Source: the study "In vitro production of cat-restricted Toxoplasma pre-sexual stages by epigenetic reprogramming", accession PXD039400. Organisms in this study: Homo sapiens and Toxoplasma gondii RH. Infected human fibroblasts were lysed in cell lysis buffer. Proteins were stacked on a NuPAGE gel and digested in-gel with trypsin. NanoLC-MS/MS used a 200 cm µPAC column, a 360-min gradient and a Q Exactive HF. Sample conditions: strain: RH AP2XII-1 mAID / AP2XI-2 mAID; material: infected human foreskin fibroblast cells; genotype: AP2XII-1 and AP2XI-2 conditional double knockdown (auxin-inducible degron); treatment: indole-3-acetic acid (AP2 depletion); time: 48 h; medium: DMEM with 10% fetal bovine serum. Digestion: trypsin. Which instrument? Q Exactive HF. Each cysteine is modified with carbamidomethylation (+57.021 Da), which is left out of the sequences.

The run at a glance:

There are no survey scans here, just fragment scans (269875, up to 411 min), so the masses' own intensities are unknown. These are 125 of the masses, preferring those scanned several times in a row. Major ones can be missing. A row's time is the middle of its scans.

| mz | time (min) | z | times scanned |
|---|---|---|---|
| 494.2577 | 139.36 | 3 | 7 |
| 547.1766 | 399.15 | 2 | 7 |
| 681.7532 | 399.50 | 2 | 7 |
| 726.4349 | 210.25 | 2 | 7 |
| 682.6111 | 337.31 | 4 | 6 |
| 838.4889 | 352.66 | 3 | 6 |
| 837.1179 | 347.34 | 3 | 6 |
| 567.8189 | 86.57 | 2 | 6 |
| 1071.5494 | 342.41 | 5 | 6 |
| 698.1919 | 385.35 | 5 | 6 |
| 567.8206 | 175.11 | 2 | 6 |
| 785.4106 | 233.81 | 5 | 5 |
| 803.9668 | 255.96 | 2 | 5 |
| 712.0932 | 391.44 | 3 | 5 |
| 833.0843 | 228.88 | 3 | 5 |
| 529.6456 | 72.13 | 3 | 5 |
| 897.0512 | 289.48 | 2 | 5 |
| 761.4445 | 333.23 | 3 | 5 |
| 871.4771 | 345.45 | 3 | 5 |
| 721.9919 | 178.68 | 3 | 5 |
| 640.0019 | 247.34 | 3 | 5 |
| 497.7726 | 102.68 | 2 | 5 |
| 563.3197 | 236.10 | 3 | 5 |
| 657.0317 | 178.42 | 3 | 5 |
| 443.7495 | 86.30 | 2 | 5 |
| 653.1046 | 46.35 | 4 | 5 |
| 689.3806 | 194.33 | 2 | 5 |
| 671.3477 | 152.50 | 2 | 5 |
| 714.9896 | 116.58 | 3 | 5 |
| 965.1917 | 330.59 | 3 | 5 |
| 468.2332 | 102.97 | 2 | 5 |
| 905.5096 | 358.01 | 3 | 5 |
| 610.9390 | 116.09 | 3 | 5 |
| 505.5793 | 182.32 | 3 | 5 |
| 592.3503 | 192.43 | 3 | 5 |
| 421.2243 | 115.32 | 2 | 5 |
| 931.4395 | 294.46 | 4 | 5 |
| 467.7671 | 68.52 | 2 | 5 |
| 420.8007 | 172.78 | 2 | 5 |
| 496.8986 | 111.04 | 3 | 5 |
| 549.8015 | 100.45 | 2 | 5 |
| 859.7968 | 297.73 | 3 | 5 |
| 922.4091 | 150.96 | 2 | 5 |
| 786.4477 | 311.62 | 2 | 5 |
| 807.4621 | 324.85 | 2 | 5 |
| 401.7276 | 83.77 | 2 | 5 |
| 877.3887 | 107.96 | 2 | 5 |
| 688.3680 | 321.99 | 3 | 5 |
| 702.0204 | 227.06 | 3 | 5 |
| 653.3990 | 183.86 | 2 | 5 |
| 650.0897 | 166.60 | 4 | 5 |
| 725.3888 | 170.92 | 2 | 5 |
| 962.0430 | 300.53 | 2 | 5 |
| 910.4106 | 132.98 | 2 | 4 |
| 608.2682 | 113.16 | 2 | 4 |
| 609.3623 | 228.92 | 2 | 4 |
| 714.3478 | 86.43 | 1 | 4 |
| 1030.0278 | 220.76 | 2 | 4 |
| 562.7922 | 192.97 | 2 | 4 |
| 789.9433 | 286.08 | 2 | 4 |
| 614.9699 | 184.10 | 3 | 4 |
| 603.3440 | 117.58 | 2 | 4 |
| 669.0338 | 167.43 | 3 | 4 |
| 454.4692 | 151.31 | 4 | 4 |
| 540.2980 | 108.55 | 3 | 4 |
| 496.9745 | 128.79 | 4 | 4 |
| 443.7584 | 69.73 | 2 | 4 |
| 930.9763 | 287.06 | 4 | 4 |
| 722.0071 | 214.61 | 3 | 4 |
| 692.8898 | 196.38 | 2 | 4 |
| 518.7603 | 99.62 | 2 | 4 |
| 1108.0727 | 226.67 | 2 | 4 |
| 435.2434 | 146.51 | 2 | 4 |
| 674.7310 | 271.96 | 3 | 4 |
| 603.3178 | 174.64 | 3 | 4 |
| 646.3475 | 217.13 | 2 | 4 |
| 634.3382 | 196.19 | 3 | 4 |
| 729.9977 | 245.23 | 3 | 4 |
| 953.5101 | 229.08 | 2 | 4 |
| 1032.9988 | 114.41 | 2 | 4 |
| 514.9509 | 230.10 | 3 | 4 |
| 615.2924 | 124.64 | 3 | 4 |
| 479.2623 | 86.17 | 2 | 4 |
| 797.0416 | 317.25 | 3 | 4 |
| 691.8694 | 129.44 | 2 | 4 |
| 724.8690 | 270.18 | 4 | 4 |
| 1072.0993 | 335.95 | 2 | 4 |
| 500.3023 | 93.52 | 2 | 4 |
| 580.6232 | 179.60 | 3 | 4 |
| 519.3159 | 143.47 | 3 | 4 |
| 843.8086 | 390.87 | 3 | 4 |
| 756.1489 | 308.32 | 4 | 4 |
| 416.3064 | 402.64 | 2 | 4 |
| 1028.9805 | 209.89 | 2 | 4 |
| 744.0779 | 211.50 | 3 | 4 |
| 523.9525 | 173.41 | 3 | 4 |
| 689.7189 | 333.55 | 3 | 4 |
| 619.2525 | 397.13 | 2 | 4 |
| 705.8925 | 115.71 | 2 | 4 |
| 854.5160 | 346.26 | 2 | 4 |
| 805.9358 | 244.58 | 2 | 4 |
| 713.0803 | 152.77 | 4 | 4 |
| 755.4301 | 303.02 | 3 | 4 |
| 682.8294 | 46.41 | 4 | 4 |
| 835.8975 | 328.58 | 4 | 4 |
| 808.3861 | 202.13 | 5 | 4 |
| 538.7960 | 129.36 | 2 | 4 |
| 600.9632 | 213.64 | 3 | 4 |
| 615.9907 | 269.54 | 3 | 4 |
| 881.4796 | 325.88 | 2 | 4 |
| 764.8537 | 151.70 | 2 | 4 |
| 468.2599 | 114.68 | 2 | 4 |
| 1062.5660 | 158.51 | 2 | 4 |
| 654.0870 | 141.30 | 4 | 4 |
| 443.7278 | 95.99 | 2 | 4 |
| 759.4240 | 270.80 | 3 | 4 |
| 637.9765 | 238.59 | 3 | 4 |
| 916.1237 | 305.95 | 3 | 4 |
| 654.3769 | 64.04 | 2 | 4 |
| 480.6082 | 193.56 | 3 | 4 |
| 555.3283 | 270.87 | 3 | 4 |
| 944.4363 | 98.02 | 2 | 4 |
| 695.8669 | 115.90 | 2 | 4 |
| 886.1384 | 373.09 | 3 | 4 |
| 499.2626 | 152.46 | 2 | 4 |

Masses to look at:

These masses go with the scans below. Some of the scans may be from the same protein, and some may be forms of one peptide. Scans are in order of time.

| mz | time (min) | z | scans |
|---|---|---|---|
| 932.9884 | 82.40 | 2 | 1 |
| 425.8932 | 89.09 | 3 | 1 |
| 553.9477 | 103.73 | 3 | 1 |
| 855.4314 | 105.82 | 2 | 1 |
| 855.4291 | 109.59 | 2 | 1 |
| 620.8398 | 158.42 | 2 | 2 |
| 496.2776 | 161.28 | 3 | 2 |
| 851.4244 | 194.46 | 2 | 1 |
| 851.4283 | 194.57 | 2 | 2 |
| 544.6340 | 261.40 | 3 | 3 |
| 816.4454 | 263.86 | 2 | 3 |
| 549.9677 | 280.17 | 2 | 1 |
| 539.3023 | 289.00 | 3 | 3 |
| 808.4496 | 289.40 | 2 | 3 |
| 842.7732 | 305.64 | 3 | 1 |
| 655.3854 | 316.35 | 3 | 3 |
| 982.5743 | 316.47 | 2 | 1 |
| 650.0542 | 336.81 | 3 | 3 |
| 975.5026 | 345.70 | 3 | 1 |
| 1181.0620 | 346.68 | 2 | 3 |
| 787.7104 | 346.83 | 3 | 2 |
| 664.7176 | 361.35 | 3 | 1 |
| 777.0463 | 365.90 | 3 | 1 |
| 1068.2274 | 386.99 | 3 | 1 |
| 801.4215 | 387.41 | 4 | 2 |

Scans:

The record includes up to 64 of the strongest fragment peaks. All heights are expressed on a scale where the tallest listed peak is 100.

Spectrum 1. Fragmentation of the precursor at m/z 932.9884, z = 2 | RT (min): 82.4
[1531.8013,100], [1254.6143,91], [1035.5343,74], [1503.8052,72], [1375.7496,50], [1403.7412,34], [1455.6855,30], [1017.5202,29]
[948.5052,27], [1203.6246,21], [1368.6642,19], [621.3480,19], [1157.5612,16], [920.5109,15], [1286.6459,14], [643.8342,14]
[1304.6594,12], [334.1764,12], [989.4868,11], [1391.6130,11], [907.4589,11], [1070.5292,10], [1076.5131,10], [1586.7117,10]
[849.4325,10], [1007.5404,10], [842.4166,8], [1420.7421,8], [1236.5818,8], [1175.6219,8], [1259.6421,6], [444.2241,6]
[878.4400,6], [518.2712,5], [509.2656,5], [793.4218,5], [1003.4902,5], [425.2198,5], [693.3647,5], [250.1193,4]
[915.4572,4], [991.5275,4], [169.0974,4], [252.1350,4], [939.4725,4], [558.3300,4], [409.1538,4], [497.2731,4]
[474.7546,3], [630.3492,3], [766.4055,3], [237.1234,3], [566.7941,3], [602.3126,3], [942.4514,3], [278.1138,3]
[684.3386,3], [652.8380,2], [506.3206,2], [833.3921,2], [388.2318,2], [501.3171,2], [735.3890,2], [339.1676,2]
Suggested sequence: RHLVDNNVSPATVQPAF
Reliability: 99%
Source protein: Myosin-A (O00934, Toxoplasma gondii)
Fragment matches: 169.0974 is int PA; 237.1234 is y2; 334.1764 is y3; 444.2241 is y4-H2O; 474.7546 is b8++; 497.2731 is int PATVQ; 506.3206 is b4; 509.2656 is b9-H2O++; 518.2712 is b9++; 566.7941 is b10++; 602.3126 is b11++; 621.3480 is b5; 643.8342 is b12-H2O++; 652.8380 is b12++; 693.3647 is b13-H2O++; 735.3890 is b6; 766.4055 is b14++; 849.4325 is b7; 920.5109 is a8; 948.5052 is b8; 1007.5404 is a9; 1017.5202 is b9-H2O; 1035.5343 is b9; 1175.6219 is a11; 1203.6246 is b11; 1375.7496 is a13; 1403.7412 is b13; 1503.8052 is a14; 1531.8013 is b14
Probably co-isolated: NYMSNPSYNYEIVNR (2+), giving 278.1138 is b2; 388.2318 is y3; 409.1538 is b3; 501.3171 is y4; 793.4218 is y6; 907.4589 is y7; 1070.5292 is y8; 1157.5612 is y9; 1254.6143 is y10; 1368.6642 is y11; 1455.6855 is y12

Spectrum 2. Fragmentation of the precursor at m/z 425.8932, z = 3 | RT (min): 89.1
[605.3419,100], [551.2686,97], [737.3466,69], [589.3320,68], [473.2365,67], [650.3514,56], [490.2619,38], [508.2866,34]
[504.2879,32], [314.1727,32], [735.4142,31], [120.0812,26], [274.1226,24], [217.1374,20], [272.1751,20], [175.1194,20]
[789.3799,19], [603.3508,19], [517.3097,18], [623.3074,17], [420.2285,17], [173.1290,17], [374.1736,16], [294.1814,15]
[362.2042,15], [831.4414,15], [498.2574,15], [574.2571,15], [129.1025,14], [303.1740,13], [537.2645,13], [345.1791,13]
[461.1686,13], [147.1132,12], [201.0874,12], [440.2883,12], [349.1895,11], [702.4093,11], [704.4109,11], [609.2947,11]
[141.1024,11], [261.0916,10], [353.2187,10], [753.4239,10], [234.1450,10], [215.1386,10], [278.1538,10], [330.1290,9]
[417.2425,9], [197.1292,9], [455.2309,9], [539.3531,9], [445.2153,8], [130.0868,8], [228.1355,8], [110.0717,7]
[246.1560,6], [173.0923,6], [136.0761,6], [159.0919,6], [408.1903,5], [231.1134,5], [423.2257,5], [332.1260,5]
Suggested sequence: AEIMEIVQQSK
Reliability: 99%
Source protein: Myosin-A (O00934, Toxoplasma gondii)
Fragment matches: 129.1025 is y1-H2O; 130.0868 is y1-NH3; 147.1132 is y1; 173.0923 is a2; 201.0874 is b2; 234.1450 is y2; 314.1727 is b3; 345.1791 is y3-NH3; 362.2042 is y3; 374.1736 is int EIM; 445.2153 is b4; 473.2365 is y4-NH3; 490.2619 is y4; 574.2571 is b5; 589.3320 is y5; 702.4093 is y6

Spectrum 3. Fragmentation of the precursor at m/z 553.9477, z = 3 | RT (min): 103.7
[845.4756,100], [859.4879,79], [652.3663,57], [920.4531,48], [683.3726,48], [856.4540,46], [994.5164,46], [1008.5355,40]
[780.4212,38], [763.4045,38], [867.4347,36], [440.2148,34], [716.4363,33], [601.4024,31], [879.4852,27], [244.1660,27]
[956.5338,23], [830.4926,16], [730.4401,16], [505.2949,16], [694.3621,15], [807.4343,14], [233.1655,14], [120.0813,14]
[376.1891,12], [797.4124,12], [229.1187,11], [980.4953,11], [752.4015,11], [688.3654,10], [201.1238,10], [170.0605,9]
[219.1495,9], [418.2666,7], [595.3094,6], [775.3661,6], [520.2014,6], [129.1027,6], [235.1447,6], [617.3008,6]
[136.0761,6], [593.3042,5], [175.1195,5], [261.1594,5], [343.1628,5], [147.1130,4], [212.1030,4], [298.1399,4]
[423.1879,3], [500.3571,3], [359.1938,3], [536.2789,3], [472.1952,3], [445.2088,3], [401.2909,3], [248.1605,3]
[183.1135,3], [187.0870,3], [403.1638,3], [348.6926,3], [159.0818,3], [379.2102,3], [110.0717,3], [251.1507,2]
Suggested sequence: FIDLSASENPNLDPK
Reliability: 90%
Source protein: Myosin-A (O00934, Toxoplasma gondii)
Fragment matches: 120.0813 is Imm-F; 129.1027 is y1-H2O; 147.1130 is y1; 233.1655 is a2; 244.1660 is y2; 261.1594 is b2; 359.1938 is y3; 376.1891 is b3; 683.3726 is y6; 797.4124 is y7

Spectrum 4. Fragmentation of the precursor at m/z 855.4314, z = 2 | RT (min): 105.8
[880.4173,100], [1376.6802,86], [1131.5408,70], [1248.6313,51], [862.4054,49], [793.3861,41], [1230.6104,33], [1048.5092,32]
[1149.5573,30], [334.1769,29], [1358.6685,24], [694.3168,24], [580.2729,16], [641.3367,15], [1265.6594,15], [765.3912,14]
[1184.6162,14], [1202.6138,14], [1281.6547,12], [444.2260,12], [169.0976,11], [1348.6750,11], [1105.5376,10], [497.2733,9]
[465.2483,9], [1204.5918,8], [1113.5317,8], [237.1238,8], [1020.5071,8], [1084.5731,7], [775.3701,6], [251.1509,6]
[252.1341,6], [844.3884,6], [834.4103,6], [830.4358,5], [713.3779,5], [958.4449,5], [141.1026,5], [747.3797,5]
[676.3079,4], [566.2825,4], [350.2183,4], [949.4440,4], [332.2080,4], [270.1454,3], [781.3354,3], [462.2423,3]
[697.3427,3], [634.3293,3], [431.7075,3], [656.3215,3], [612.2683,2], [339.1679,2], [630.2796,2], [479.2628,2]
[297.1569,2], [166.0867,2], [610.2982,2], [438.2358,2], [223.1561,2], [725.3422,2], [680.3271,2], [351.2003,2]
Against scan 1, the neutral mass is about 155.11 Da lighter. The peaks in common include that scan's y2 and y3. Moved by the same mass: scan 1's b6 to 580.2729 (b5 here), b7 to 694.3168 (b6 here), b8 to 793.3861 (b7 here), b9 to 880.4173 (b8 here), b11 to 1048.5092 (b10 here).
Suggested sequence: HLVDN[+0.9840]NVSPATVQPAF
Reliability: 90%
Alternative assignments: HLVDNN[+0.9840]VSPATVQPAF (5%)
Source protein: Myosin-A (O00934, Toxoplasma gondii)
Fragment matches (best match): 141.1026 is int PA-CO; 166.0867 is y1; 169.0976 is int PA; 223.1561 is a2; 237.1238 is y2; 251.1509 is b2; 252.1341 is int PAT-H2O; 270.1454 is int PAT; 297.1569 is int QPA; 332.2080 is b3-H2O; 334.1769 is y3; 350.2183 is b3; 431.7075 is b8-H2O++; 444.2260 is y4-H2O; 465.2483 is b4; 497.2733 is int PATVQ; 566.2825 is b11-H2O++; 580.2729 is b5; 676.3079 is b6-H2O; 680.3271 is b13-NH3++; 694.3168 is b6; 765.3912 is a7; 775.3701 is b7-H2O; 793.3861 is b7; 830.4358 is y8; 862.4054 is b8-H2O; 880.4173 is b8; 1020.5071 is a10; 1048.5092 is b10; 1131.5408 is b11-H2O; 1149.5573 is b11; 1230.6104 is b12-H2O; 1248.6313 is b12; 1358.6685 is b13-H2O; 1376.6802 is b13

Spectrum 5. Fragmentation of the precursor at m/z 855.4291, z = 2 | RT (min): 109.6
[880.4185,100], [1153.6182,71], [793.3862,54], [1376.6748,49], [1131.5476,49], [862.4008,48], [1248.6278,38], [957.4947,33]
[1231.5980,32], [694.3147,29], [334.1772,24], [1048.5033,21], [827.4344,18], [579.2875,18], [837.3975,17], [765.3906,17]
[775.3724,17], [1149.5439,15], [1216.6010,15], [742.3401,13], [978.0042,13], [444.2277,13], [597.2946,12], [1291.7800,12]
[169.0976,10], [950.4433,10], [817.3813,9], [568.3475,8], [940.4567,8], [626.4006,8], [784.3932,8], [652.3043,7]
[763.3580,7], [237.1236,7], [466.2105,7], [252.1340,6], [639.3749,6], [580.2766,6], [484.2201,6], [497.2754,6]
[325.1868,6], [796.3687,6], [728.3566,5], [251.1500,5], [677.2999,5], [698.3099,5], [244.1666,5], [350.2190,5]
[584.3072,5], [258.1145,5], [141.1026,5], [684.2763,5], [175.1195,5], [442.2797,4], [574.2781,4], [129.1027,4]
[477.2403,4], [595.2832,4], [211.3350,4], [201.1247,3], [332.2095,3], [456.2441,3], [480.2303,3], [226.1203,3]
Same precursor as scan 4, but 4 min later. Shared peaks include that scan's b7, b8, b10, b11, b12, b13, y2 and y3.
Suggested sequence: HLVDN[+0.9840]NVSPATVQPAF
Reliability: 65%
Alternative assignments: HLVDNN[+0.9840]VSPATVQPAF (35%)
Source protein: Myosin-A (O00934, Toxoplasma gondii)
Fragment matches (best match): 141.1026 is int PA-CO; 169.0976 is int PA; 201.1247 is int TV; 226.1203 is int QP; 237.1236 is y2; 251.1500 is b2; 325.1868 is int VQP; 332.2095 is b3-H2O; 334.1772 is y3; 350.2190 is b3; 444.2277 is y4-H2O; 480.2303 is b9-H2O++; 497.2754 is int PATVQ; 580.2766 is b5; 694.3147 is b6; 728.3566 is b14-H2O++; 765.3906 is a7; 775.3724 is b7-H2O; 793.3862 is b7; 862.4008 is b8-H2O; 880.4185 is b8; 1048.5033 is b10; 1131.5476 is b11-H2O; 1149.5439 is b11; 1231.5980 is b12-NH3; 1248.6278 is b12; 1376.6748 is b13

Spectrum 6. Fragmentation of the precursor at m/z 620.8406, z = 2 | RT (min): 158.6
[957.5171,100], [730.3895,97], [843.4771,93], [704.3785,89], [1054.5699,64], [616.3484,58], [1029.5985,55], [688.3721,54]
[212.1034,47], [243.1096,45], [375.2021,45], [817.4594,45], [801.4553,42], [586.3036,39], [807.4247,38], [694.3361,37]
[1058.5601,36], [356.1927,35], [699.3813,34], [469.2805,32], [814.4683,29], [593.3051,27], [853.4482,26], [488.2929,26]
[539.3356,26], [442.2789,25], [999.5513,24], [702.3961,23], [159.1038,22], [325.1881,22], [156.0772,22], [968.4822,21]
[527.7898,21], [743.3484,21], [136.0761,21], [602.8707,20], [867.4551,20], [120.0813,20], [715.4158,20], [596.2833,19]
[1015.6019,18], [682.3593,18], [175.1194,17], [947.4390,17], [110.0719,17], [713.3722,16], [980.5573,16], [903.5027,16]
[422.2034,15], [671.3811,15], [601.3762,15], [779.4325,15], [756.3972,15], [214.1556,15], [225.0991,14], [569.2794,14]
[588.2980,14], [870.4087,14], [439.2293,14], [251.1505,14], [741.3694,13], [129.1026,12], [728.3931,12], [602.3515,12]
Suggested sequence: VSPNINFLISH
Reliability: 99%
Source protein: Myosin-A (O00934, Toxoplasma gondii)
Fragment matches: 110.0719 is Imm-H; 120.0813 is Imm-F; 156.0772 is y1; 225.0991 is y2-H2O; 243.1096 is y2; 325.1881 is int PNI; 356.1927 is y3; 375.2021 is int INF; 439.2293 is int PNIN; 469.2805 is y4; 527.7898 is y9++; 586.3036 is int PNINF; 616.3484 is y5; 699.3813 is int PNINFL; 730.3895 is y6; 843.4771 is y7; 957.5171 is y8; 980.5573 is b9-H2O; 1054.5699 is y9

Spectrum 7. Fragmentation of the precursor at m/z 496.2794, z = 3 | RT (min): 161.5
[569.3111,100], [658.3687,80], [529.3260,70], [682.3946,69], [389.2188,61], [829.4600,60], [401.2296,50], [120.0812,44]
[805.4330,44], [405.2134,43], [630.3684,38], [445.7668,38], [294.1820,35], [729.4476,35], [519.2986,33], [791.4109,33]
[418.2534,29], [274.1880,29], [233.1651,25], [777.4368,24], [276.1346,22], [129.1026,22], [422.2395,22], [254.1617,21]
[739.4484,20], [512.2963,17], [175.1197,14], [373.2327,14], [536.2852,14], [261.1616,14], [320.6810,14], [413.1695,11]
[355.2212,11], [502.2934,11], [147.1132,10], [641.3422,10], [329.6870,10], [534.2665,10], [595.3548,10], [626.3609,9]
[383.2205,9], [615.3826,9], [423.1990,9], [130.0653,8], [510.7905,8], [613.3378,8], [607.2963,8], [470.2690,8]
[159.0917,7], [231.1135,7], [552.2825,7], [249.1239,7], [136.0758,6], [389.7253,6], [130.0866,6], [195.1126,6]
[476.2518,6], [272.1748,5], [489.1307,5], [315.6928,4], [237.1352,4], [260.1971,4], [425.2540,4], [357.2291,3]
Suggested sequence: RPFKEFLFQFK
Reliability: 99%
Source protein: Myosin-A (O00934, Toxoplasma gondii)
Fragment matches: 120.0812 is Imm-F; 129.1026 is y1-H2O; 130.0866 is y1-NH3; 147.1132 is y1; 233.1651 is int FL-CO; 237.1352 is b2-NH3; 254.1617 is b2; 261.1616 is int FL; 276.1346 is int FQ; 294.1820 is y2; 320.6810 is b5-H2O++; 329.6870 is b5++; 373.2327 is a3; 383.2205 is b3-H2O; 389.2188 is int LFQ; 401.2296 is b3; 405.2134 is y3-NH3; 422.2395 is y3; 512.2963 is b4-NH3; 529.3260 is b4; 536.2852 is int FLFQ; 552.2825 is y4-NH3; 569.3111 is y4; 641.3422 is b5-NH3; 658.3687 is b5; 682.3946 is y5; 777.4368 is a6; 805.4330 is b6; 829.4600 is y6

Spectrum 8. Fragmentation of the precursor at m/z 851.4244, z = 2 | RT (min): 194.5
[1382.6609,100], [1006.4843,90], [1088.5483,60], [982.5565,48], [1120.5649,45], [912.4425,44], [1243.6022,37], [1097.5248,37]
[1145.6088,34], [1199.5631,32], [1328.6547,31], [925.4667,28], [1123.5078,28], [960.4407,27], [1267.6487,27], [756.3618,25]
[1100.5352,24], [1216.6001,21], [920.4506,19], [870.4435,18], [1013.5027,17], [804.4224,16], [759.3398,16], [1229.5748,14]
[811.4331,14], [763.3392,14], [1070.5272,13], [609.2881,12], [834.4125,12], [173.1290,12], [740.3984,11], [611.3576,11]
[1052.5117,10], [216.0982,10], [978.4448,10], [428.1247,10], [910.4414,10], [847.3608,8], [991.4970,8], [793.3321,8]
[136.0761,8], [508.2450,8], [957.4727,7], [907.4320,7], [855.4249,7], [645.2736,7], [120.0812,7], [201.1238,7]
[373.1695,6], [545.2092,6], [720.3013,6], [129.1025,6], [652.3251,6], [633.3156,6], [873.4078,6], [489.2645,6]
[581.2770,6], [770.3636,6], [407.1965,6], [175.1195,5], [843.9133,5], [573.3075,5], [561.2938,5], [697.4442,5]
Suggested sequence: TVGDIQYNAEGFLFK
Reliability: 99%
Source protein: Myosin-A (O00934, Toxoplasma gondii)
Fragment matches: 120.0812 is Imm-F; 129.1025 is y1-H2O; 136.0761 is Imm-Y; 173.1290 is a2; 201.1238 is b2; 373.1695 is b4; 611.3576 is y5; 740.3984 is y6; 811.4331 is y7; 873.4078 is b8-H2O; 925.4667 is y8; 1070.5272 is y9-H2O; 1088.5483 is y9; 1199.5631 is y10-NH3; 1216.6001 is y10

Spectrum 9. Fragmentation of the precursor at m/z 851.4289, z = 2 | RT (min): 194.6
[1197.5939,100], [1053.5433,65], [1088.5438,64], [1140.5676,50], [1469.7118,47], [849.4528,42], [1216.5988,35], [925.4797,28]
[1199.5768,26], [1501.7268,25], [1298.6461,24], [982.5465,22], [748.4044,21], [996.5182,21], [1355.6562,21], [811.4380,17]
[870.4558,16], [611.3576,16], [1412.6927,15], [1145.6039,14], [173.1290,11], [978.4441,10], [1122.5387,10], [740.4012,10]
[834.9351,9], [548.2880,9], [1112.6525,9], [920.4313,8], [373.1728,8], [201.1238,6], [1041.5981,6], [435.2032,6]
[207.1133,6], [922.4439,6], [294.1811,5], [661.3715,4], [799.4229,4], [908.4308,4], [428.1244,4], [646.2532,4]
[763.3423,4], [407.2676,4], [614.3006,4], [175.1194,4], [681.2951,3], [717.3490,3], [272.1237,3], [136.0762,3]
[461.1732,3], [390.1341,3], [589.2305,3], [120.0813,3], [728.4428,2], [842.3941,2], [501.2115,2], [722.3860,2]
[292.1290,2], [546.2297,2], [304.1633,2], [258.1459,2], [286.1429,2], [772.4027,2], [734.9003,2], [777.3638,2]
The same precursor as scan 8 and at about the same time. Shared peaks include that scan's b2, b4, y5, y6, y7, y8, y9 and y10.
Suggested sequence: TVGDIQYNAEGFLFK
Reliability: 99%
Source protein: Myosin-A (O00934, Toxoplasma gondii)
Fragment matches: 120.0813 is Imm-F; 136.0762 is Imm-Y; 173.1290 is a2; 201.1238 is b2; 258.1459 is b3; 272.1237 is int VGD; 286.1429 is int GDI; 294.1811 is y2; 373.1728 is b4; 407.2676 is y3; 611.3576 is y5; 722.3860 is y6-H2O; 740.4012 is y6; 811.4380 is y7; 925.4797 is y8; 1088.5438 is y9; 1199.5768 is y10-NH3; 1216.5988 is y10; 1501.7268 is y13

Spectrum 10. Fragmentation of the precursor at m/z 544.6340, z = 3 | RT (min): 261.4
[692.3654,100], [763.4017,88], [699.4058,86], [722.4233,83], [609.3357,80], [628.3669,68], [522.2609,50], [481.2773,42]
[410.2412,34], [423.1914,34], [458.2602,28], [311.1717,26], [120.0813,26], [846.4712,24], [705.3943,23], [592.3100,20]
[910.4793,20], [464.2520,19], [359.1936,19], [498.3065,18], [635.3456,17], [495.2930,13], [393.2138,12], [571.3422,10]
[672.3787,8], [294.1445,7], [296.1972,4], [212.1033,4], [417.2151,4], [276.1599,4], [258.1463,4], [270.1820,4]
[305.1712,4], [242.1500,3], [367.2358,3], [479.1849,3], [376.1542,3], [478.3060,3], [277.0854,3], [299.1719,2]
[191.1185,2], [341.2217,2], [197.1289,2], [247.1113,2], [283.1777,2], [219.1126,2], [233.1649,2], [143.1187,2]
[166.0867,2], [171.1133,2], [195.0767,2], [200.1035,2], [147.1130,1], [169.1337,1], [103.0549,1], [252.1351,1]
Suggested sequence: NPVVAQLFAGIVM[+15.9949]EK
Reliability: 99%
Source protein: Myosin-A (O00934, Toxoplasma gondii)
Fragment matches: 120.0813 is Imm-F; 143.1187 is int VA-CO; 147.1130 is y1; 169.1337 is int PV-CO; 171.1133 is int VA; 191.1185 is int FA-CO; 195.0767 is b2-NH3; 197.1289 is int PV; 200.1035 is int AQ; 212.1033 is b2; 219.1126 is int FA; 242.1500 is int QL; 247.1113 is int VM[+15.9949]; 258.1463 is y2-H2O; 270.1820 is int VVA; 277.0854 is int M[+15.9949]E; 283.1777 is a3; 294.1445 is b3-NH3; 296.1972 is int PVV; 299.1719 is int VAQ; 311.1717 is b3; 341.2217 is int AGIV; 359.1936 is y3-CH4SO; 367.2358 is int PVVA; 376.1542 is int VM[+15.9949]E; 393.2138 is b4-NH3; 410.2412 is b4; 417.2151 is int GIVM[+15.9949]; 423.1914 is y3; 458.2602 is y4-CH4SO; 464.2520 is b5-NH3; 481.2773 is b5; 495.2930 is int PVVAQ; 522.2609 is y4; 571.3422 is y5-CH4SO; 592.3100 is b6-NH3; 609.3357 is b6; 628.3669 is y6-CH4SO; 635.3456 is y5; 692.3654 is y6; 699.4058 is y7-CH4SO; 705.3943 is b7-NH3; 722.4233 is b7; 763.4017 is y7; 846.4712 is y8-CH4SO; 910.4793 is y8

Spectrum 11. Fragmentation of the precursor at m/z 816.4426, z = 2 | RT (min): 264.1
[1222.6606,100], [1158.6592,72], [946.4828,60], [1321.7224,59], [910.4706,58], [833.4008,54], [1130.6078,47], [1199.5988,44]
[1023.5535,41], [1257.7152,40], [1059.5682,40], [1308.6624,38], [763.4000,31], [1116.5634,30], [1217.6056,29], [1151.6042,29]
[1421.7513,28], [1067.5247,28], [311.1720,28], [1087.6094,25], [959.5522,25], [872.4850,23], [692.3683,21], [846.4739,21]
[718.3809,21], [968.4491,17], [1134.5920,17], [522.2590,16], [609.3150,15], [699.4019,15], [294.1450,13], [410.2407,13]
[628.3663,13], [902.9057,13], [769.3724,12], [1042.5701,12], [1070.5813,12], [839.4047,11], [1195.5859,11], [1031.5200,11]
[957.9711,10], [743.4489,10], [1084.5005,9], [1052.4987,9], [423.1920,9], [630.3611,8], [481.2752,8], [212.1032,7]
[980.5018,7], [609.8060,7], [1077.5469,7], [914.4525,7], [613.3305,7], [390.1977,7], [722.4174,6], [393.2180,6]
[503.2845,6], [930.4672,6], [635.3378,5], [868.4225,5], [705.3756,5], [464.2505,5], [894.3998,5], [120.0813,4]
The same neutral mass as scan 10, at another charge, but 3 min later. Recurring here: that scan's b5, b7, y3, y4, y5, y6, y7 and y8.
Suggested sequence: NPVVAQLFAGIVM[+15.9949]EK
Reliability: 90%
Source protein: Myosin-A (O00934, Toxoplasma gondii)
Fragment matches: 120.0813 is Imm-F; 212.1032 is b2; 294.1450 is b3-NH3; 311.1720 is b3; 393.2180 is b4-NH3; 410.2407 is b4; 423.1920 is y3; 464.2505 is b5-NH3; 481.2752 is b5; 503.2845 is y9-H2O++; 522.2590 is y4; 628.3663 is y6-CH4SO; 635.3378 is y5; 692.3683 is y6; 699.4019 is y7-CH4SO; 722.4174 is b7; 763.4000 is y7; 846.4739 is y8-CH4SO; 910.4706 is y8; 959.5522 is y9-CH4SO; 1023.5535 is y9; 1087.6094 is y10-CH4SO; 1134.5920 is y10-NH3; 1151.6042 is y10; 1158.6592 is y11-CH4SO; 1222.6606 is y11; 1257.7152 is y12-CH4SO; 1321.7224 is y12

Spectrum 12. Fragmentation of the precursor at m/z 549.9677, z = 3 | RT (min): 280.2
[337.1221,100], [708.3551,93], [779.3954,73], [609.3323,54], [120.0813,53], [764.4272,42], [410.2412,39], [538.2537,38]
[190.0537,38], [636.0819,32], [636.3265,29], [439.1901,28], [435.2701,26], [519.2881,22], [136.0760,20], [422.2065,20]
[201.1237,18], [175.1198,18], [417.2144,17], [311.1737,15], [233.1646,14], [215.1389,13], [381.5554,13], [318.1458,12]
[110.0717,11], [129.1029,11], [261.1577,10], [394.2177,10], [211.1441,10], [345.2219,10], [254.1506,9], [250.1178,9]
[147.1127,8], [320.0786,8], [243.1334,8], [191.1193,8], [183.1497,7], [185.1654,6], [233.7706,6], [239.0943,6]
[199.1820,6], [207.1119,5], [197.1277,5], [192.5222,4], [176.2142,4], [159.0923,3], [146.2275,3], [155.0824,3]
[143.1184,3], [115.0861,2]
Against scan 10, this peptide measures about 16.00 Da heavier. Shared peaks include scan 10's b3, b4, b6 and y1. Shifted by that mass: that scan's y3 to 439.1901, y4 to 538.2537, y6 to 708.3551, y7 to 779.3954.
Suggested sequence: NPVVAQLFAGIVM[+31.9898]EK
Reliability: 85%
Alternative assignments: none of these (15%)
Source protein: Myosin-A (O00934, Toxoplasma gondii)
Fragment matches: 120.0813 is Imm-F; 129.1029 is y1-H2O; 147.1127 is y1; 197.1277 is int PV; 233.1646 is int LF-CO; 261.1577 is int LF; 311.1737 is b3; 410.2412 is b4; 439.1901 is y3; 538.2537 is y4; 609.3323 is b6; 708.3551 is y6; 779.3954 is y7

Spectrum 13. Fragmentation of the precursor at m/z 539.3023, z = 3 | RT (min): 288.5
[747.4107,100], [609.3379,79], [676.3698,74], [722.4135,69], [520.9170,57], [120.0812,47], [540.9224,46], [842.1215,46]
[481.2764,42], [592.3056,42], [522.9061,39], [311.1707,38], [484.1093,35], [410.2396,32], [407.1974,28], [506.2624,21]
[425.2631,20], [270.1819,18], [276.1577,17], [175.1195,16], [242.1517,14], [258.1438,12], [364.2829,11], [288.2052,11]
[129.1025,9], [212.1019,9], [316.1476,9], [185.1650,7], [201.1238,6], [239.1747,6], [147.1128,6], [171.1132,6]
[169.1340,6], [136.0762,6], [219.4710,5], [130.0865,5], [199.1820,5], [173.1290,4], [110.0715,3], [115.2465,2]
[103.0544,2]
Against scan 11, this peptide measures about 15.99 Da lighter. Shared peaks include scan 11's b2, b3, b4, b5 and b7. Shifted by that mass: that scan's y3 to 407.1974, y4 to 506.2624, y6 to 676.3698, y7 to 747.4107.
Suggested sequence: NPVVAQLFAGIVMEK
Reliability: 99%
Source protein: Myosin-A (O00934, Toxoplasma gondii)
Fragment matches: 120.0812 is Imm-F; 129.1025 is y1-H2O; 130.0865 is y1-NH3; 147.1128 is y1; 171.1132 is int VA; 212.1019 is b2; 242.1517 is int QL; 258.1438 is y2-H2O; 270.1819 is int VVA; 276.1577 is y2; 311.1707 is b3; 407.1974 is y3; 410.2396 is b4; 481.2764 is b5; 506.2624 is y4; 592.3056 is b6-NH3; 609.3379 is b6; 676.3698 is y6; 722.4135 is b7; 747.4107 is y7

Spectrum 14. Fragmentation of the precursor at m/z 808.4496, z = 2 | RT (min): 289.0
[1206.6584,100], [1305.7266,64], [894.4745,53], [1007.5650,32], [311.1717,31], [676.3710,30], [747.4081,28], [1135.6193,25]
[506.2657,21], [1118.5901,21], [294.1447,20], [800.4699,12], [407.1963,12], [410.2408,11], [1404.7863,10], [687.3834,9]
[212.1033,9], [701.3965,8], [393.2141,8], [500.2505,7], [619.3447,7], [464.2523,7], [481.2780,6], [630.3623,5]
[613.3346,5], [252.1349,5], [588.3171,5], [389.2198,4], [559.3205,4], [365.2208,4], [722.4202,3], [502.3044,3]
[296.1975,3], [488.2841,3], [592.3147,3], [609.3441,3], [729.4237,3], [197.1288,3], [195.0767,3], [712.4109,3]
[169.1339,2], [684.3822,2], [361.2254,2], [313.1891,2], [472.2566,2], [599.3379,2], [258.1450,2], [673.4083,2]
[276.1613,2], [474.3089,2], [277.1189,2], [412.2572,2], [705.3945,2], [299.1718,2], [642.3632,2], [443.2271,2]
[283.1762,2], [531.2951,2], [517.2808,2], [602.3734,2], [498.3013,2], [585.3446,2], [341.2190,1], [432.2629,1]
Same neutral mass as scan 13, at another charge and at about the same time. Recurring here: that scan's b3, b4, b5, b7, y3, y4, y6 and y7.
Suggested sequence: NPVVAQLFAGIVMEK
Reliability: 99%
Source protein: Myosin-A (O00934, Toxoplasma gondii)
Fragment matches: 169.1339 is int PV-CO; 195.0767 is b2-NH3; 197.1288 is int PV; 212.1033 is b2; 258.1450 is y2-H2O; 283.1762 is a3; 294.1447 is b3-NH3; 296.1975 is int PVV; 299.1718 is int VAQ; 311.1717 is b3; 313.1891 is int AQL; 341.2190 is int AGIV; 389.2198 is int QLF; 393.2141 is b4-NH3; 407.1963 is y3; 410.2408 is b4; 412.2572 is int VAQL; 464.2523 is b5-NH3; 481.2780 is b5; 506.2657 is y4; 592.3147 is b6-NH3; 619.3447 is y5; 676.3710 is y6; 705.3945 is b7-NH3; 722.4202 is b7; 747.4081 is y7; 894.4745 is y8; 1007.5650 is y9; 1118.5901 is y10-NH3; 1135.6193 is y10; 1206.6584 is y11; 1305.7266 is y12; 1404.7863 is y13

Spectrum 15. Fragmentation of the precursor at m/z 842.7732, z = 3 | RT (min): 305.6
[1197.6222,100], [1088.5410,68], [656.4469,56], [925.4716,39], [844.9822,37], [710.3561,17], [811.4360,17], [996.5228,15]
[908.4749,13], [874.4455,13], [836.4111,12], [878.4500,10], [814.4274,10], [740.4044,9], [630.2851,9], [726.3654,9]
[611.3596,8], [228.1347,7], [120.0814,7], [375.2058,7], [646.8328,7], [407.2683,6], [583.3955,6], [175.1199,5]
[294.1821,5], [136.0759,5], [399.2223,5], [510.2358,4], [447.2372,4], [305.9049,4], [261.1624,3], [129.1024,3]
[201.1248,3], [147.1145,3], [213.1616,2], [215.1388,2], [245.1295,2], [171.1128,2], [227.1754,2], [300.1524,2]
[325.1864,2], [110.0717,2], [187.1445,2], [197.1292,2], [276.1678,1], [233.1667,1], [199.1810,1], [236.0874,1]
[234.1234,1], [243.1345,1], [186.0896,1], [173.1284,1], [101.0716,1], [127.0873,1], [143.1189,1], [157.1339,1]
Against scan 9, the neutral mass is about 824.45 Da heavier. Shared peaks include scan 9's y2, y3, y5, y6, y7, y8 and y9. Shifted by that mass: that scan's b4 to 1197.6222 (b11 here).
Suggested sequence: INFLISHTVGDIQYNAEGFLFK
Reliability: 99%
Source protein: Myosin-A (O00934, Toxoplasma gondii)
Fragment matches: 101.0716 is Imm-Q; 110.0717 is Imm-H; 120.0814 is Imm-F; 129.1024 is y1-H2O; 136.0759 is Imm-Y; 147.1145 is y1; 173.1284 is int IS-CO; 186.0896 is int NA; 199.1810 is int LI-CO; 201.1248 is int IS; 227.1754 is int LI; 228.1347 is b2; 233.1667 is int FL-CO; 261.1624 is int FL; 294.1821 is y2; 375.2058 is b3; 407.2683 is y3; 611.3596 is y5; 740.4044 is y6; 811.4360 is y7; 925.4716 is y8; 1088.5410 is y9; 1197.6222 is b11

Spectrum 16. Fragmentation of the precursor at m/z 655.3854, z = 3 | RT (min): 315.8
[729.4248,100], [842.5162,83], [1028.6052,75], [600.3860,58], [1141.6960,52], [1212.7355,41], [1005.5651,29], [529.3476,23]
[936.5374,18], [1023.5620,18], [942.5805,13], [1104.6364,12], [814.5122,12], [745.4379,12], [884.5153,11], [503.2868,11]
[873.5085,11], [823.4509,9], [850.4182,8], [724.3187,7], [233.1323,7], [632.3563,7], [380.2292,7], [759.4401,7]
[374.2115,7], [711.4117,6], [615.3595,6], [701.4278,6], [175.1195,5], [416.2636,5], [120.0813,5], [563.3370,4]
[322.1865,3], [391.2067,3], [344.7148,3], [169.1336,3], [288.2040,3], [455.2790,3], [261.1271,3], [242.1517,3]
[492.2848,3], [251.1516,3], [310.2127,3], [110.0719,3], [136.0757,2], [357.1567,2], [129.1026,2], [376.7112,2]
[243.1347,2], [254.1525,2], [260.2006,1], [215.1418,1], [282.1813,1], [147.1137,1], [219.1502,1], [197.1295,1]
Suggested sequence: M[+15.9949]LIQLHALSVLEALQLR
Reliability: 99%
Source protein: Myosin-A (O00934, Toxoplasma gondii)
Fragment matches: 110.0719 is Imm-H; 175.1195 is y1; 197.1295 is b2-CH4SO; 215.1418 is int LE-CO; 233.1323 is a2; 242.1517 is int IQ; 243.1347 is int LE; 251.1516 is int LH; 261.1271 is b2; 288.2040 is y2; 310.2127 is b3-CH4SO; 322.1865 is int LHA; 374.2115 is b3; 376.7112 is b6++; 416.2636 is y3; 503.2868 is b9-H2O++; 529.3476 is y4; 600.3860 is y5; 615.3595 is b5; 711.4117 is y6-H2O; 729.4248 is y6; 823.4509 is b7; 842.5162 is y7; 936.5374 is b8; 1005.5651 is b9-H2O; 1023.5620 is b9; 1028.6052 is y9; 1104.6364 is b10-H2O; 1141.6960 is y10; 1212.7355 is y11

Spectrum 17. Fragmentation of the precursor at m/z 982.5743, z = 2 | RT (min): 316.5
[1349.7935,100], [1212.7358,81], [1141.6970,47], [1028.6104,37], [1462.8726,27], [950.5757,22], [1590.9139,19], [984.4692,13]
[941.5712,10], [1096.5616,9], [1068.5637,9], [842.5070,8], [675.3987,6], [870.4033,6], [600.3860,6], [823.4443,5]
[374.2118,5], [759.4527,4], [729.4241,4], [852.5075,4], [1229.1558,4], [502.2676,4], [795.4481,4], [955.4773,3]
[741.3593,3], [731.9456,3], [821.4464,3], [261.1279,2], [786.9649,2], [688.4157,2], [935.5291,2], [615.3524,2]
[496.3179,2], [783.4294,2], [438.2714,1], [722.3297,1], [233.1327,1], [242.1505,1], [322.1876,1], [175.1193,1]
The same neutral mass as scan 16, in a different charge state. The peaks in common include scan 16's b7, y1, y5, y6, y7, y9, y10 and y11.
Suggested sequence: M[+15.9949]LIQLHALSVLEALQLR
Reliability: 99%
Source protein: Myosin-A (O00934, Toxoplasma gondii)
Fragment matches: 175.1193 is y1; 233.1327 is a2; 242.1505 is int IQ; 261.1279 is b2; 322.1876 is int LHA; 374.2118 is b3; 438.2714 is b4-CH4SO; 502.2676 is b4; 600.3860 is y5; 615.3524 is b5; 675.3987 is y12++; 688.4157 is b6-CH4SO; 729.4241 is y6; 731.9456 is y13++; 759.4527 is b7-CH4SO; 786.9649 is y14-H2O++; 823.4443 is b7; 842.5070 is y7; 852.5075 is y15++; 941.5712 is y8; 950.5757 is parent-CH4SO++; 1028.6104 is y9; 1141.6970 is y10; 1212.7358 is y11; 1349.7935 is y12; 1462.8726 is y13; 1590.9139 is y14

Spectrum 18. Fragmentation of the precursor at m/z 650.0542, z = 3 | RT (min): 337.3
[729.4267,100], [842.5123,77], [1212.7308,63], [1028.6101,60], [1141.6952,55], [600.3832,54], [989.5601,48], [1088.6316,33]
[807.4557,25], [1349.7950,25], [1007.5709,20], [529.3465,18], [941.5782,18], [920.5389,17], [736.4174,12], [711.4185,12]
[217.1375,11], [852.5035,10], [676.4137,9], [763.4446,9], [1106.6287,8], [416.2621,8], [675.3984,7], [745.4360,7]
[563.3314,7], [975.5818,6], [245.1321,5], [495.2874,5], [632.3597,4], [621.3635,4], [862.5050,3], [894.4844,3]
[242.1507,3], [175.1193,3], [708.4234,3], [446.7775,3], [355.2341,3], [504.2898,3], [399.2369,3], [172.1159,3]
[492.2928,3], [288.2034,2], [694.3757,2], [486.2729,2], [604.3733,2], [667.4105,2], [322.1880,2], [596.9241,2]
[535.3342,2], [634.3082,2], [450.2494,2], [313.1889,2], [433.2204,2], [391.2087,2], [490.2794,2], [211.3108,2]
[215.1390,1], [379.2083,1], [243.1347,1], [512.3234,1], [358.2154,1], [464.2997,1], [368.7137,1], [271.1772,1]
Relative to scan 17, this peptide measures about 15.99 Da lighter. The peaks in common include that scan's y6, y7, y8, y9, y10, y11, y12 and y12++. Moved by the same mass: scan 17's b2 to 245.1321, b3 to 358.2154, b4 to 486.2729, b7 to 807.4557.
Suggested sequence: MLIQLHALSVLEALQLR
Reliability: 99%
Source protein: Myosin-A (O00934, Toxoplasma gondii)
Fragment matches: 175.1193 is y1; 215.1390 is int LE-CO; 217.1375 is a2; 242.1507 is int IQ; 243.1347 is int LE; 245.1321 is b2; 271.1772 is y2-NH3; 288.2034 is y2; 313.1889 is int ALQ; 322.1880 is int LHA; 355.2341 is int LIQ; 358.2154 is b3; 368.7137 is b6++; 379.2083 is int QLH; 399.2369 is y3-NH3; 416.2621 is y3; 450.2494 is int QLHA; 486.2729 is b4; 492.2928 is int IQLH; 495.2874 is b9-H2O++; 504.2898 is b9++; 512.3234 is y4-NH3; 529.3465 is y4; 600.3832 is y5; 675.3984 is y12++; 708.4234 is a6; 711.4185 is y6-H2O; 729.4267 is y6; 736.4174 is b6; 807.4557 is b7; 842.5123 is y7; 920.5389 is b8; 941.5782 is y8; 989.5601 is b9-H2O; 1007.5709 is b9; 1028.6101 is y9; 1088.6316 is b10-H2O; 1141.6952 is y10; 1212.7308 is y11; 1349.7950 is y12

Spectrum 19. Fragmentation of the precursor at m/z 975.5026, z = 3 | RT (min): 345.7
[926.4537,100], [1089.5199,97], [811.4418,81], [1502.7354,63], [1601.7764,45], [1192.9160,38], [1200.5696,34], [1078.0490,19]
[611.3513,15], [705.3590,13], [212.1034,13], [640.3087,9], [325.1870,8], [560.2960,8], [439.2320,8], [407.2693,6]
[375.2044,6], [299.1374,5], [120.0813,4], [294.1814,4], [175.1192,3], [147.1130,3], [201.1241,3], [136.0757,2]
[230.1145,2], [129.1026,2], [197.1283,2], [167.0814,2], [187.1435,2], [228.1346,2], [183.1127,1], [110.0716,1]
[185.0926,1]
Compared with scan 15, this peptide measures about 398.19 Da heavier. The peaks in common include scan 15's y1, y2, y3, y5 and y7.
Suggested sequence: VSPNINFLISHTVGDIQYN[+0.9840]AEGFLFK
Reliability: 90%
Source protein: Myosin-A (O00934, Toxoplasma gondii)
Fragment matches: 110.0716 is Imm-H; 120.0813 is Imm-F; 129.1026 is y1-H2O; 136.0757 is Imm-Y; 147.1130 is y1; 167.0814 is int SP-H2O; 183.1127 is int IS-H2O; 185.0926 is int SP; 201.1241 is int IS; 212.1034 is int PN; 228.1346 is int NI; 294.1814 is y2; 299.1374 is int SPN; 325.1870 is int PNI; 375.2044 is int INF; 407.2693 is y3; 439.2320 is int PNIN; 611.3513 is y5; 811.4418 is y7; 926.4537 is y8; 1089.5199 is y9; 1200.5696 is y10-NH3; 1502.7354 is y13; 1601.7764 is y14

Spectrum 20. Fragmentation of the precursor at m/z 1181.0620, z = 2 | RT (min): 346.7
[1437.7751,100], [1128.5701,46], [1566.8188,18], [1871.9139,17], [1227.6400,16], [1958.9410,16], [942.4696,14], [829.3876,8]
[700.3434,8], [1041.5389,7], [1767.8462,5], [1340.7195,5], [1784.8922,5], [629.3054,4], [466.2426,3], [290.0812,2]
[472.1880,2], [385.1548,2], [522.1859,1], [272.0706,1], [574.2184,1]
Suggested sequence: ECLSSW[+31.9898]EPLVSVLEAYYAGR
Reliability: 90%
Source protein: Myosin-A (O00934, Toxoplasma gondii)
Fragment matches: 272.0706 is b2-H2O; 290.0812 is b2; 385.1548 is b3-H2O; 466.2426 is y4; 472.1880 is b4-H2O; 522.1859 is int SSW[+31.9898]E; 629.3054 is y5; 700.3434 is y6; 829.3876 is y7; 942.4696 is y8; 1041.5389 is y9; 1128.5701 is y10; 1227.6400 is y11; 1340.7195 is y12; 1437.7751 is y13; 1566.8188 is y14; 1784.8922 is y15; 1871.9139 is y16; 1958.9410 is y17

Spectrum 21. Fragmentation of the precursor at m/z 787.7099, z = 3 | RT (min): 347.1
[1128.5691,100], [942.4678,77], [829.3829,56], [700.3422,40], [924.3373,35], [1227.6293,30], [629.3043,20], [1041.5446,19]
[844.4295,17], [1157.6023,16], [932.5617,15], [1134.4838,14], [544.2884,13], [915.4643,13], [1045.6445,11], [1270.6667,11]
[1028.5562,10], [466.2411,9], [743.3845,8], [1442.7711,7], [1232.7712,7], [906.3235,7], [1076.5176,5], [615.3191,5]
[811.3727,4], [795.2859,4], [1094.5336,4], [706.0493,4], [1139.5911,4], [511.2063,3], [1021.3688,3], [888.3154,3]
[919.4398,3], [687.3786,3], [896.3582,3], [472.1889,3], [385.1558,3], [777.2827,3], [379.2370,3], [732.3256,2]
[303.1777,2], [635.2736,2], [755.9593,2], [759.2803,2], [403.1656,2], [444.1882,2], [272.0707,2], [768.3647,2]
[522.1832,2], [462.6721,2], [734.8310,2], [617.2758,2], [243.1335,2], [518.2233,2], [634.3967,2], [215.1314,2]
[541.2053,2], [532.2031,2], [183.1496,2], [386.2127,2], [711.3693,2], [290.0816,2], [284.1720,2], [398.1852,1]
Same neutral mass as scan 20, at another charge and at about the same time. Recurring here: that scan's y4, y5, y6, y7, y8, y9, y10 and y11.
Suggested sequence: ECLSSW[+31.9898]EPLVSVLEAYYAGR
Reliability: 85%
Alternative assignments: none of these (15%)
Source protein: Myosin-A (O00934, Toxoplasma gondii)
Fragment matches: 243.1335 is int LE; 272.0707 is b2-H2O; 290.0816 is b2; 303.1777 is y3; 385.1558 is b3-H2O; 403.1656 is b3; 466.2411 is y4; 472.1889 is b4-H2O; 522.1832 is int SSW[+31.9898]E; 532.2031 is int SW[+31.9898]EP; 629.3043 is y5; 700.3422 is y6; 777.2827 is b6-H2O; 811.3727 is y7-H2O; 829.3829 is y7; 906.3235 is b7-H2O; 924.3373 is b7; 942.4678 is y8; 1041.5446 is y9; 1128.5691 is y10; 1134.4838 is b9; 1227.6293 is y11

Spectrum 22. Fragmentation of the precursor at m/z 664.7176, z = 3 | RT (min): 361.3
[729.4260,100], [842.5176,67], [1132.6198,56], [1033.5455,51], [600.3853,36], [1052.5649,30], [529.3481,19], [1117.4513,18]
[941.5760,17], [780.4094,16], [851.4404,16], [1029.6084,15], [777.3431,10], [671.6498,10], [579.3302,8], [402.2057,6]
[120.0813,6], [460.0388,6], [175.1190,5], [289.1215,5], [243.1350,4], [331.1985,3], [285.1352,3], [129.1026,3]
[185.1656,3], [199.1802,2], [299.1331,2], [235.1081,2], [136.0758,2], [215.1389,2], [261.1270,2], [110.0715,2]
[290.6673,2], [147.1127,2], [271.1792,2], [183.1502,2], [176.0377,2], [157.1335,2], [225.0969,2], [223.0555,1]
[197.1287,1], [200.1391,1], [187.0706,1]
Compared with scan 16, the neutral mass is about 28.00 Da heavier. The peaks in common include that scan's y1, y4, y5, y6 and y7. Shifted by that mass: that scan's b2 to 289.1215, b3 to 402.2057, b7 to 851.4404.
Suggested sequence: [+27.9949]-M[+15.9949]LIQLHALSVLEALQLR
Reliability: 90%
Source protein: Myosin-A (O00934, Toxoplasma gondii)
Fragment matches: 110.0715 is Imm-H; 175.1190 is y1; 176.0377 is b1; 215.1389 is int LE-CO; 243.1350 is int LE; 261.1270 is a2; 271.1792 is y2-NH3; 289.1215 is b2; 402.2057 is b3; 529.3481 is y4; 600.3853 is y5; 729.4260 is y6; 780.4094 is b6; 842.5176 is y7; 851.4404 is b7; 941.5760 is y8; 1033.5455 is b9-H2O; 1132.6198 is b10-H2O

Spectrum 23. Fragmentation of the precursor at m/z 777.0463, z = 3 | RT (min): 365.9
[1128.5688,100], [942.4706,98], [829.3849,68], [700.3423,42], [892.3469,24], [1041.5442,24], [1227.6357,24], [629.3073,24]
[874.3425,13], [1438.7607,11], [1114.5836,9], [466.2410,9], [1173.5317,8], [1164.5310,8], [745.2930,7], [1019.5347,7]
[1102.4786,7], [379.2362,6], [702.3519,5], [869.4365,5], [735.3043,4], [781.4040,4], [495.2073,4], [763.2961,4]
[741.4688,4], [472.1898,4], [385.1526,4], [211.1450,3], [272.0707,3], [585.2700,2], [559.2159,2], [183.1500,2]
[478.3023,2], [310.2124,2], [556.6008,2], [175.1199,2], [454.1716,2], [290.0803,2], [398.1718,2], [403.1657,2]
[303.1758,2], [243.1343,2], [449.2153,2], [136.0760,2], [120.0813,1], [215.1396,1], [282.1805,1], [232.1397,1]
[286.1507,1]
Against scan 21, the neutral mass is about 31.99 Da lighter. The peaks in common include that scan's y4, y5, y6, y7, y8, y9, y10 and y11. Shifted by that mass: scan 21's b7 to 892.3469, b9 to 1102.4786.
Suggested sequence: ECLSSWEPLVSVLEAYYAGR
Reliability: 99%
Source protein: Myosin-A (O00934, Toxoplasma gondii)
Fragment matches: 136.0760 is Imm-Y; 175.1199 is y1; 183.1500 is int PL-CO; 211.1450 is int PL; 215.1396 is int LE-CO; 232.1397 is y2; 243.1343 is int LE; 272.0707 is b2-H2O; 286.1507 is y3-NH3; 290.0803 is b2; 303.1758 is y3; 310.2124 is int PLV; 385.1526 is b3-H2O; 398.1718 is int AYY; 403.1657 is b3; 449.2153 is y4-NH3; 466.2410 is y4; 472.1898 is b4-H2O; 559.2159 is b5-H2O; 629.3073 is y5; 700.3423 is y6; 745.2930 is b6-H2O; 763.2961 is b6; 829.3849 is y7; 874.3425 is b7-H2O; 892.3469 is b7; 942.4706 is y8; 1041.5442 is y9; 1102.4786 is b9; 1128.5688 is y10; 1227.6357 is y11

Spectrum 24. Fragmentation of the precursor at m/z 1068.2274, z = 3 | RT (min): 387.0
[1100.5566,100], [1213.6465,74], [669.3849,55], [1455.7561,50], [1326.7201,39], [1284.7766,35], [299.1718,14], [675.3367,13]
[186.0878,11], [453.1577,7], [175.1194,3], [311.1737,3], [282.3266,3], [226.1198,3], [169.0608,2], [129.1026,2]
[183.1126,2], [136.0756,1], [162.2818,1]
Suggested sequence: GQLIGSQFLSQLQSLM[+15.9949]ELINSTEPHFIR
Reliability: 90%
Source protein: Myosin-A (O00934, Toxoplasma gondii)
Fragment matches: 169.0608 is b2-NH3; 175.1194 is y1; 186.0878 is b2; 299.1718 is b3; 669.3849 is y5; 1100.5566 is y9; 1213.6465 is y10; 1326.7201 is y11; 1455.7561 is y12

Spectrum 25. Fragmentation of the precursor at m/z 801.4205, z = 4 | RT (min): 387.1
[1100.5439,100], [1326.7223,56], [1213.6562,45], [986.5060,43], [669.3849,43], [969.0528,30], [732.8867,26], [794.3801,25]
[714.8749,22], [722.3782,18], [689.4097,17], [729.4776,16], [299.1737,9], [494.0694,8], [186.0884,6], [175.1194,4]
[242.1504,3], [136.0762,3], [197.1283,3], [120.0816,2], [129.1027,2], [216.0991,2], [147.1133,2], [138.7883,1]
The same neutral mass as scan 24, in a different charge state and at about the same time. Recurring here: scan 24's b2, b3, y1, y5, y9, y10 and y11.
Suggested sequence: GQLIGSQFLSQLQSLM[+15.9949]ELINSTEPHFIR
Reliability: 90%
Source protein: Myosin-A (O00934, Toxoplasma gondii)
Fragment matches: 120.0816 is Imm-F; 175.1194 is y1; 186.0884 is b2; 216.0991 is int SQ; 242.1504 is int QL; 299.1737 is b3; 669.3849 is y5; 986.5060 is y8; 1100.5439 is y9; 1213.6562 is y10; 1326.7223 is y11

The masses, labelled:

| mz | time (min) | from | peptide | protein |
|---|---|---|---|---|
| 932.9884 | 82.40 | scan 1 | RHLVDNNVSPATVQPAF | Myosin-A (O00934) |
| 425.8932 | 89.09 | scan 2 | AEIMEIVQQSK | Myosin-A (O00934) |
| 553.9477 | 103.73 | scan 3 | FIDLSASENPNLDPK | Myosin-A (O00934) |
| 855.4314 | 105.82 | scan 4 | HLVDN[+0.9840]NVSPATVQPAF (site uncertain) | Myosin-A (O00934) |
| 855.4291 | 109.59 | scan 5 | HLVDN[+0.9840]NVSPATVQPAF (site uncertain) | Myosin-A (O00934) |
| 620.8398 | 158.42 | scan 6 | VSPNINFLISH | Myosin-A (O00934) |
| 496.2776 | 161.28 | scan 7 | RPFKEFLFQFK | Myosin-A (O00934) |
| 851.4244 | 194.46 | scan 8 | TVGDIQYNAEGFLFK | Myosin-A (O00934) |
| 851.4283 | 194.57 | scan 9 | TVGDIQYNAEGFLFK | Myosin-A (O00934) |
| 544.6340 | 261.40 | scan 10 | NPVVAQLFAGIVM[+15.9949]EK | Myosin-A (O00934) |
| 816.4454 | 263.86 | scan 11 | NPVVAQLFAGIVM[+15.9949]EK | Myosin-A (O00934) |
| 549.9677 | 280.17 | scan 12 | NPVVAQLFAGIVM[+31.9898]EK | Myosin-A (O00934) |
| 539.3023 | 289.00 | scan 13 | NPVVAQLFAGIVMEK | Myosin-A (O00934) |
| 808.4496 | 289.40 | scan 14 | NPVVAQLFAGIVMEK | Myosin-A (O00934) |
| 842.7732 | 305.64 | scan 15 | INFLISHTVGDIQYNAEGFLFK | Myosin-A (O00934) |
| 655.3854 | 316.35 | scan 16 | M[+15.9949]LIQLHALSVLEALQLR | Myosin-A (O00934) |
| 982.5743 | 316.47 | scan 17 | M[+15.9949]LIQLHALSVLEALQLR | Myosin-A (O00934) |
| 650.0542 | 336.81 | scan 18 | MLIQLHALSVLEALQLR | Myosin-A (O00934) |
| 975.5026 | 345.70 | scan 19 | VSPNINFLISHTVGDIQYN[+0.9840]AEGFLFK | Myosin-A (O00934) |
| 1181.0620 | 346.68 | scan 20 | ECLSSW[+31.9898]EPLVSVLEAYYAGR | Myosin-A (O00934) |
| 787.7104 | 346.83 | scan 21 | ECLSSW[+31.9898]EPLVSVLEAYYAGR | Myosin-A (O00934) |
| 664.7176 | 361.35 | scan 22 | [+27.9949]-M[+15.9949]LIQLHALSVLEALQLR | Myosin-A (O00934) |
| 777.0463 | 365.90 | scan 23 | ECLSSWEPLVSVLEAYYAGR | Myosin-A (O00934) |
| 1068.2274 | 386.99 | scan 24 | GQLIGSQFLSQLQSLM[+15.9949]ELINSTEPHFIR | Myosin-A (O00934) |
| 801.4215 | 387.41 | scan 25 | GQLIGSQFLSQLQSLM[+15.9949]ELINSTEPHFIR | Myosin-A (O00934) |

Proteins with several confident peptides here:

- Scans 1, 2, 3, 4, 5, 6, 7, 8, 9, 10, 11, 12, 13, 14, 15, 16, 17, 18, 19, 20, 21, 22, 23, 24 and 25: 13 peptides of Myosin-A (O00934, Toxoplasma gondii). These scans cover residues 577-602, 609-634, 640-667, 685-701, 709-734, 774-793 and 815-831 of its 831 residues.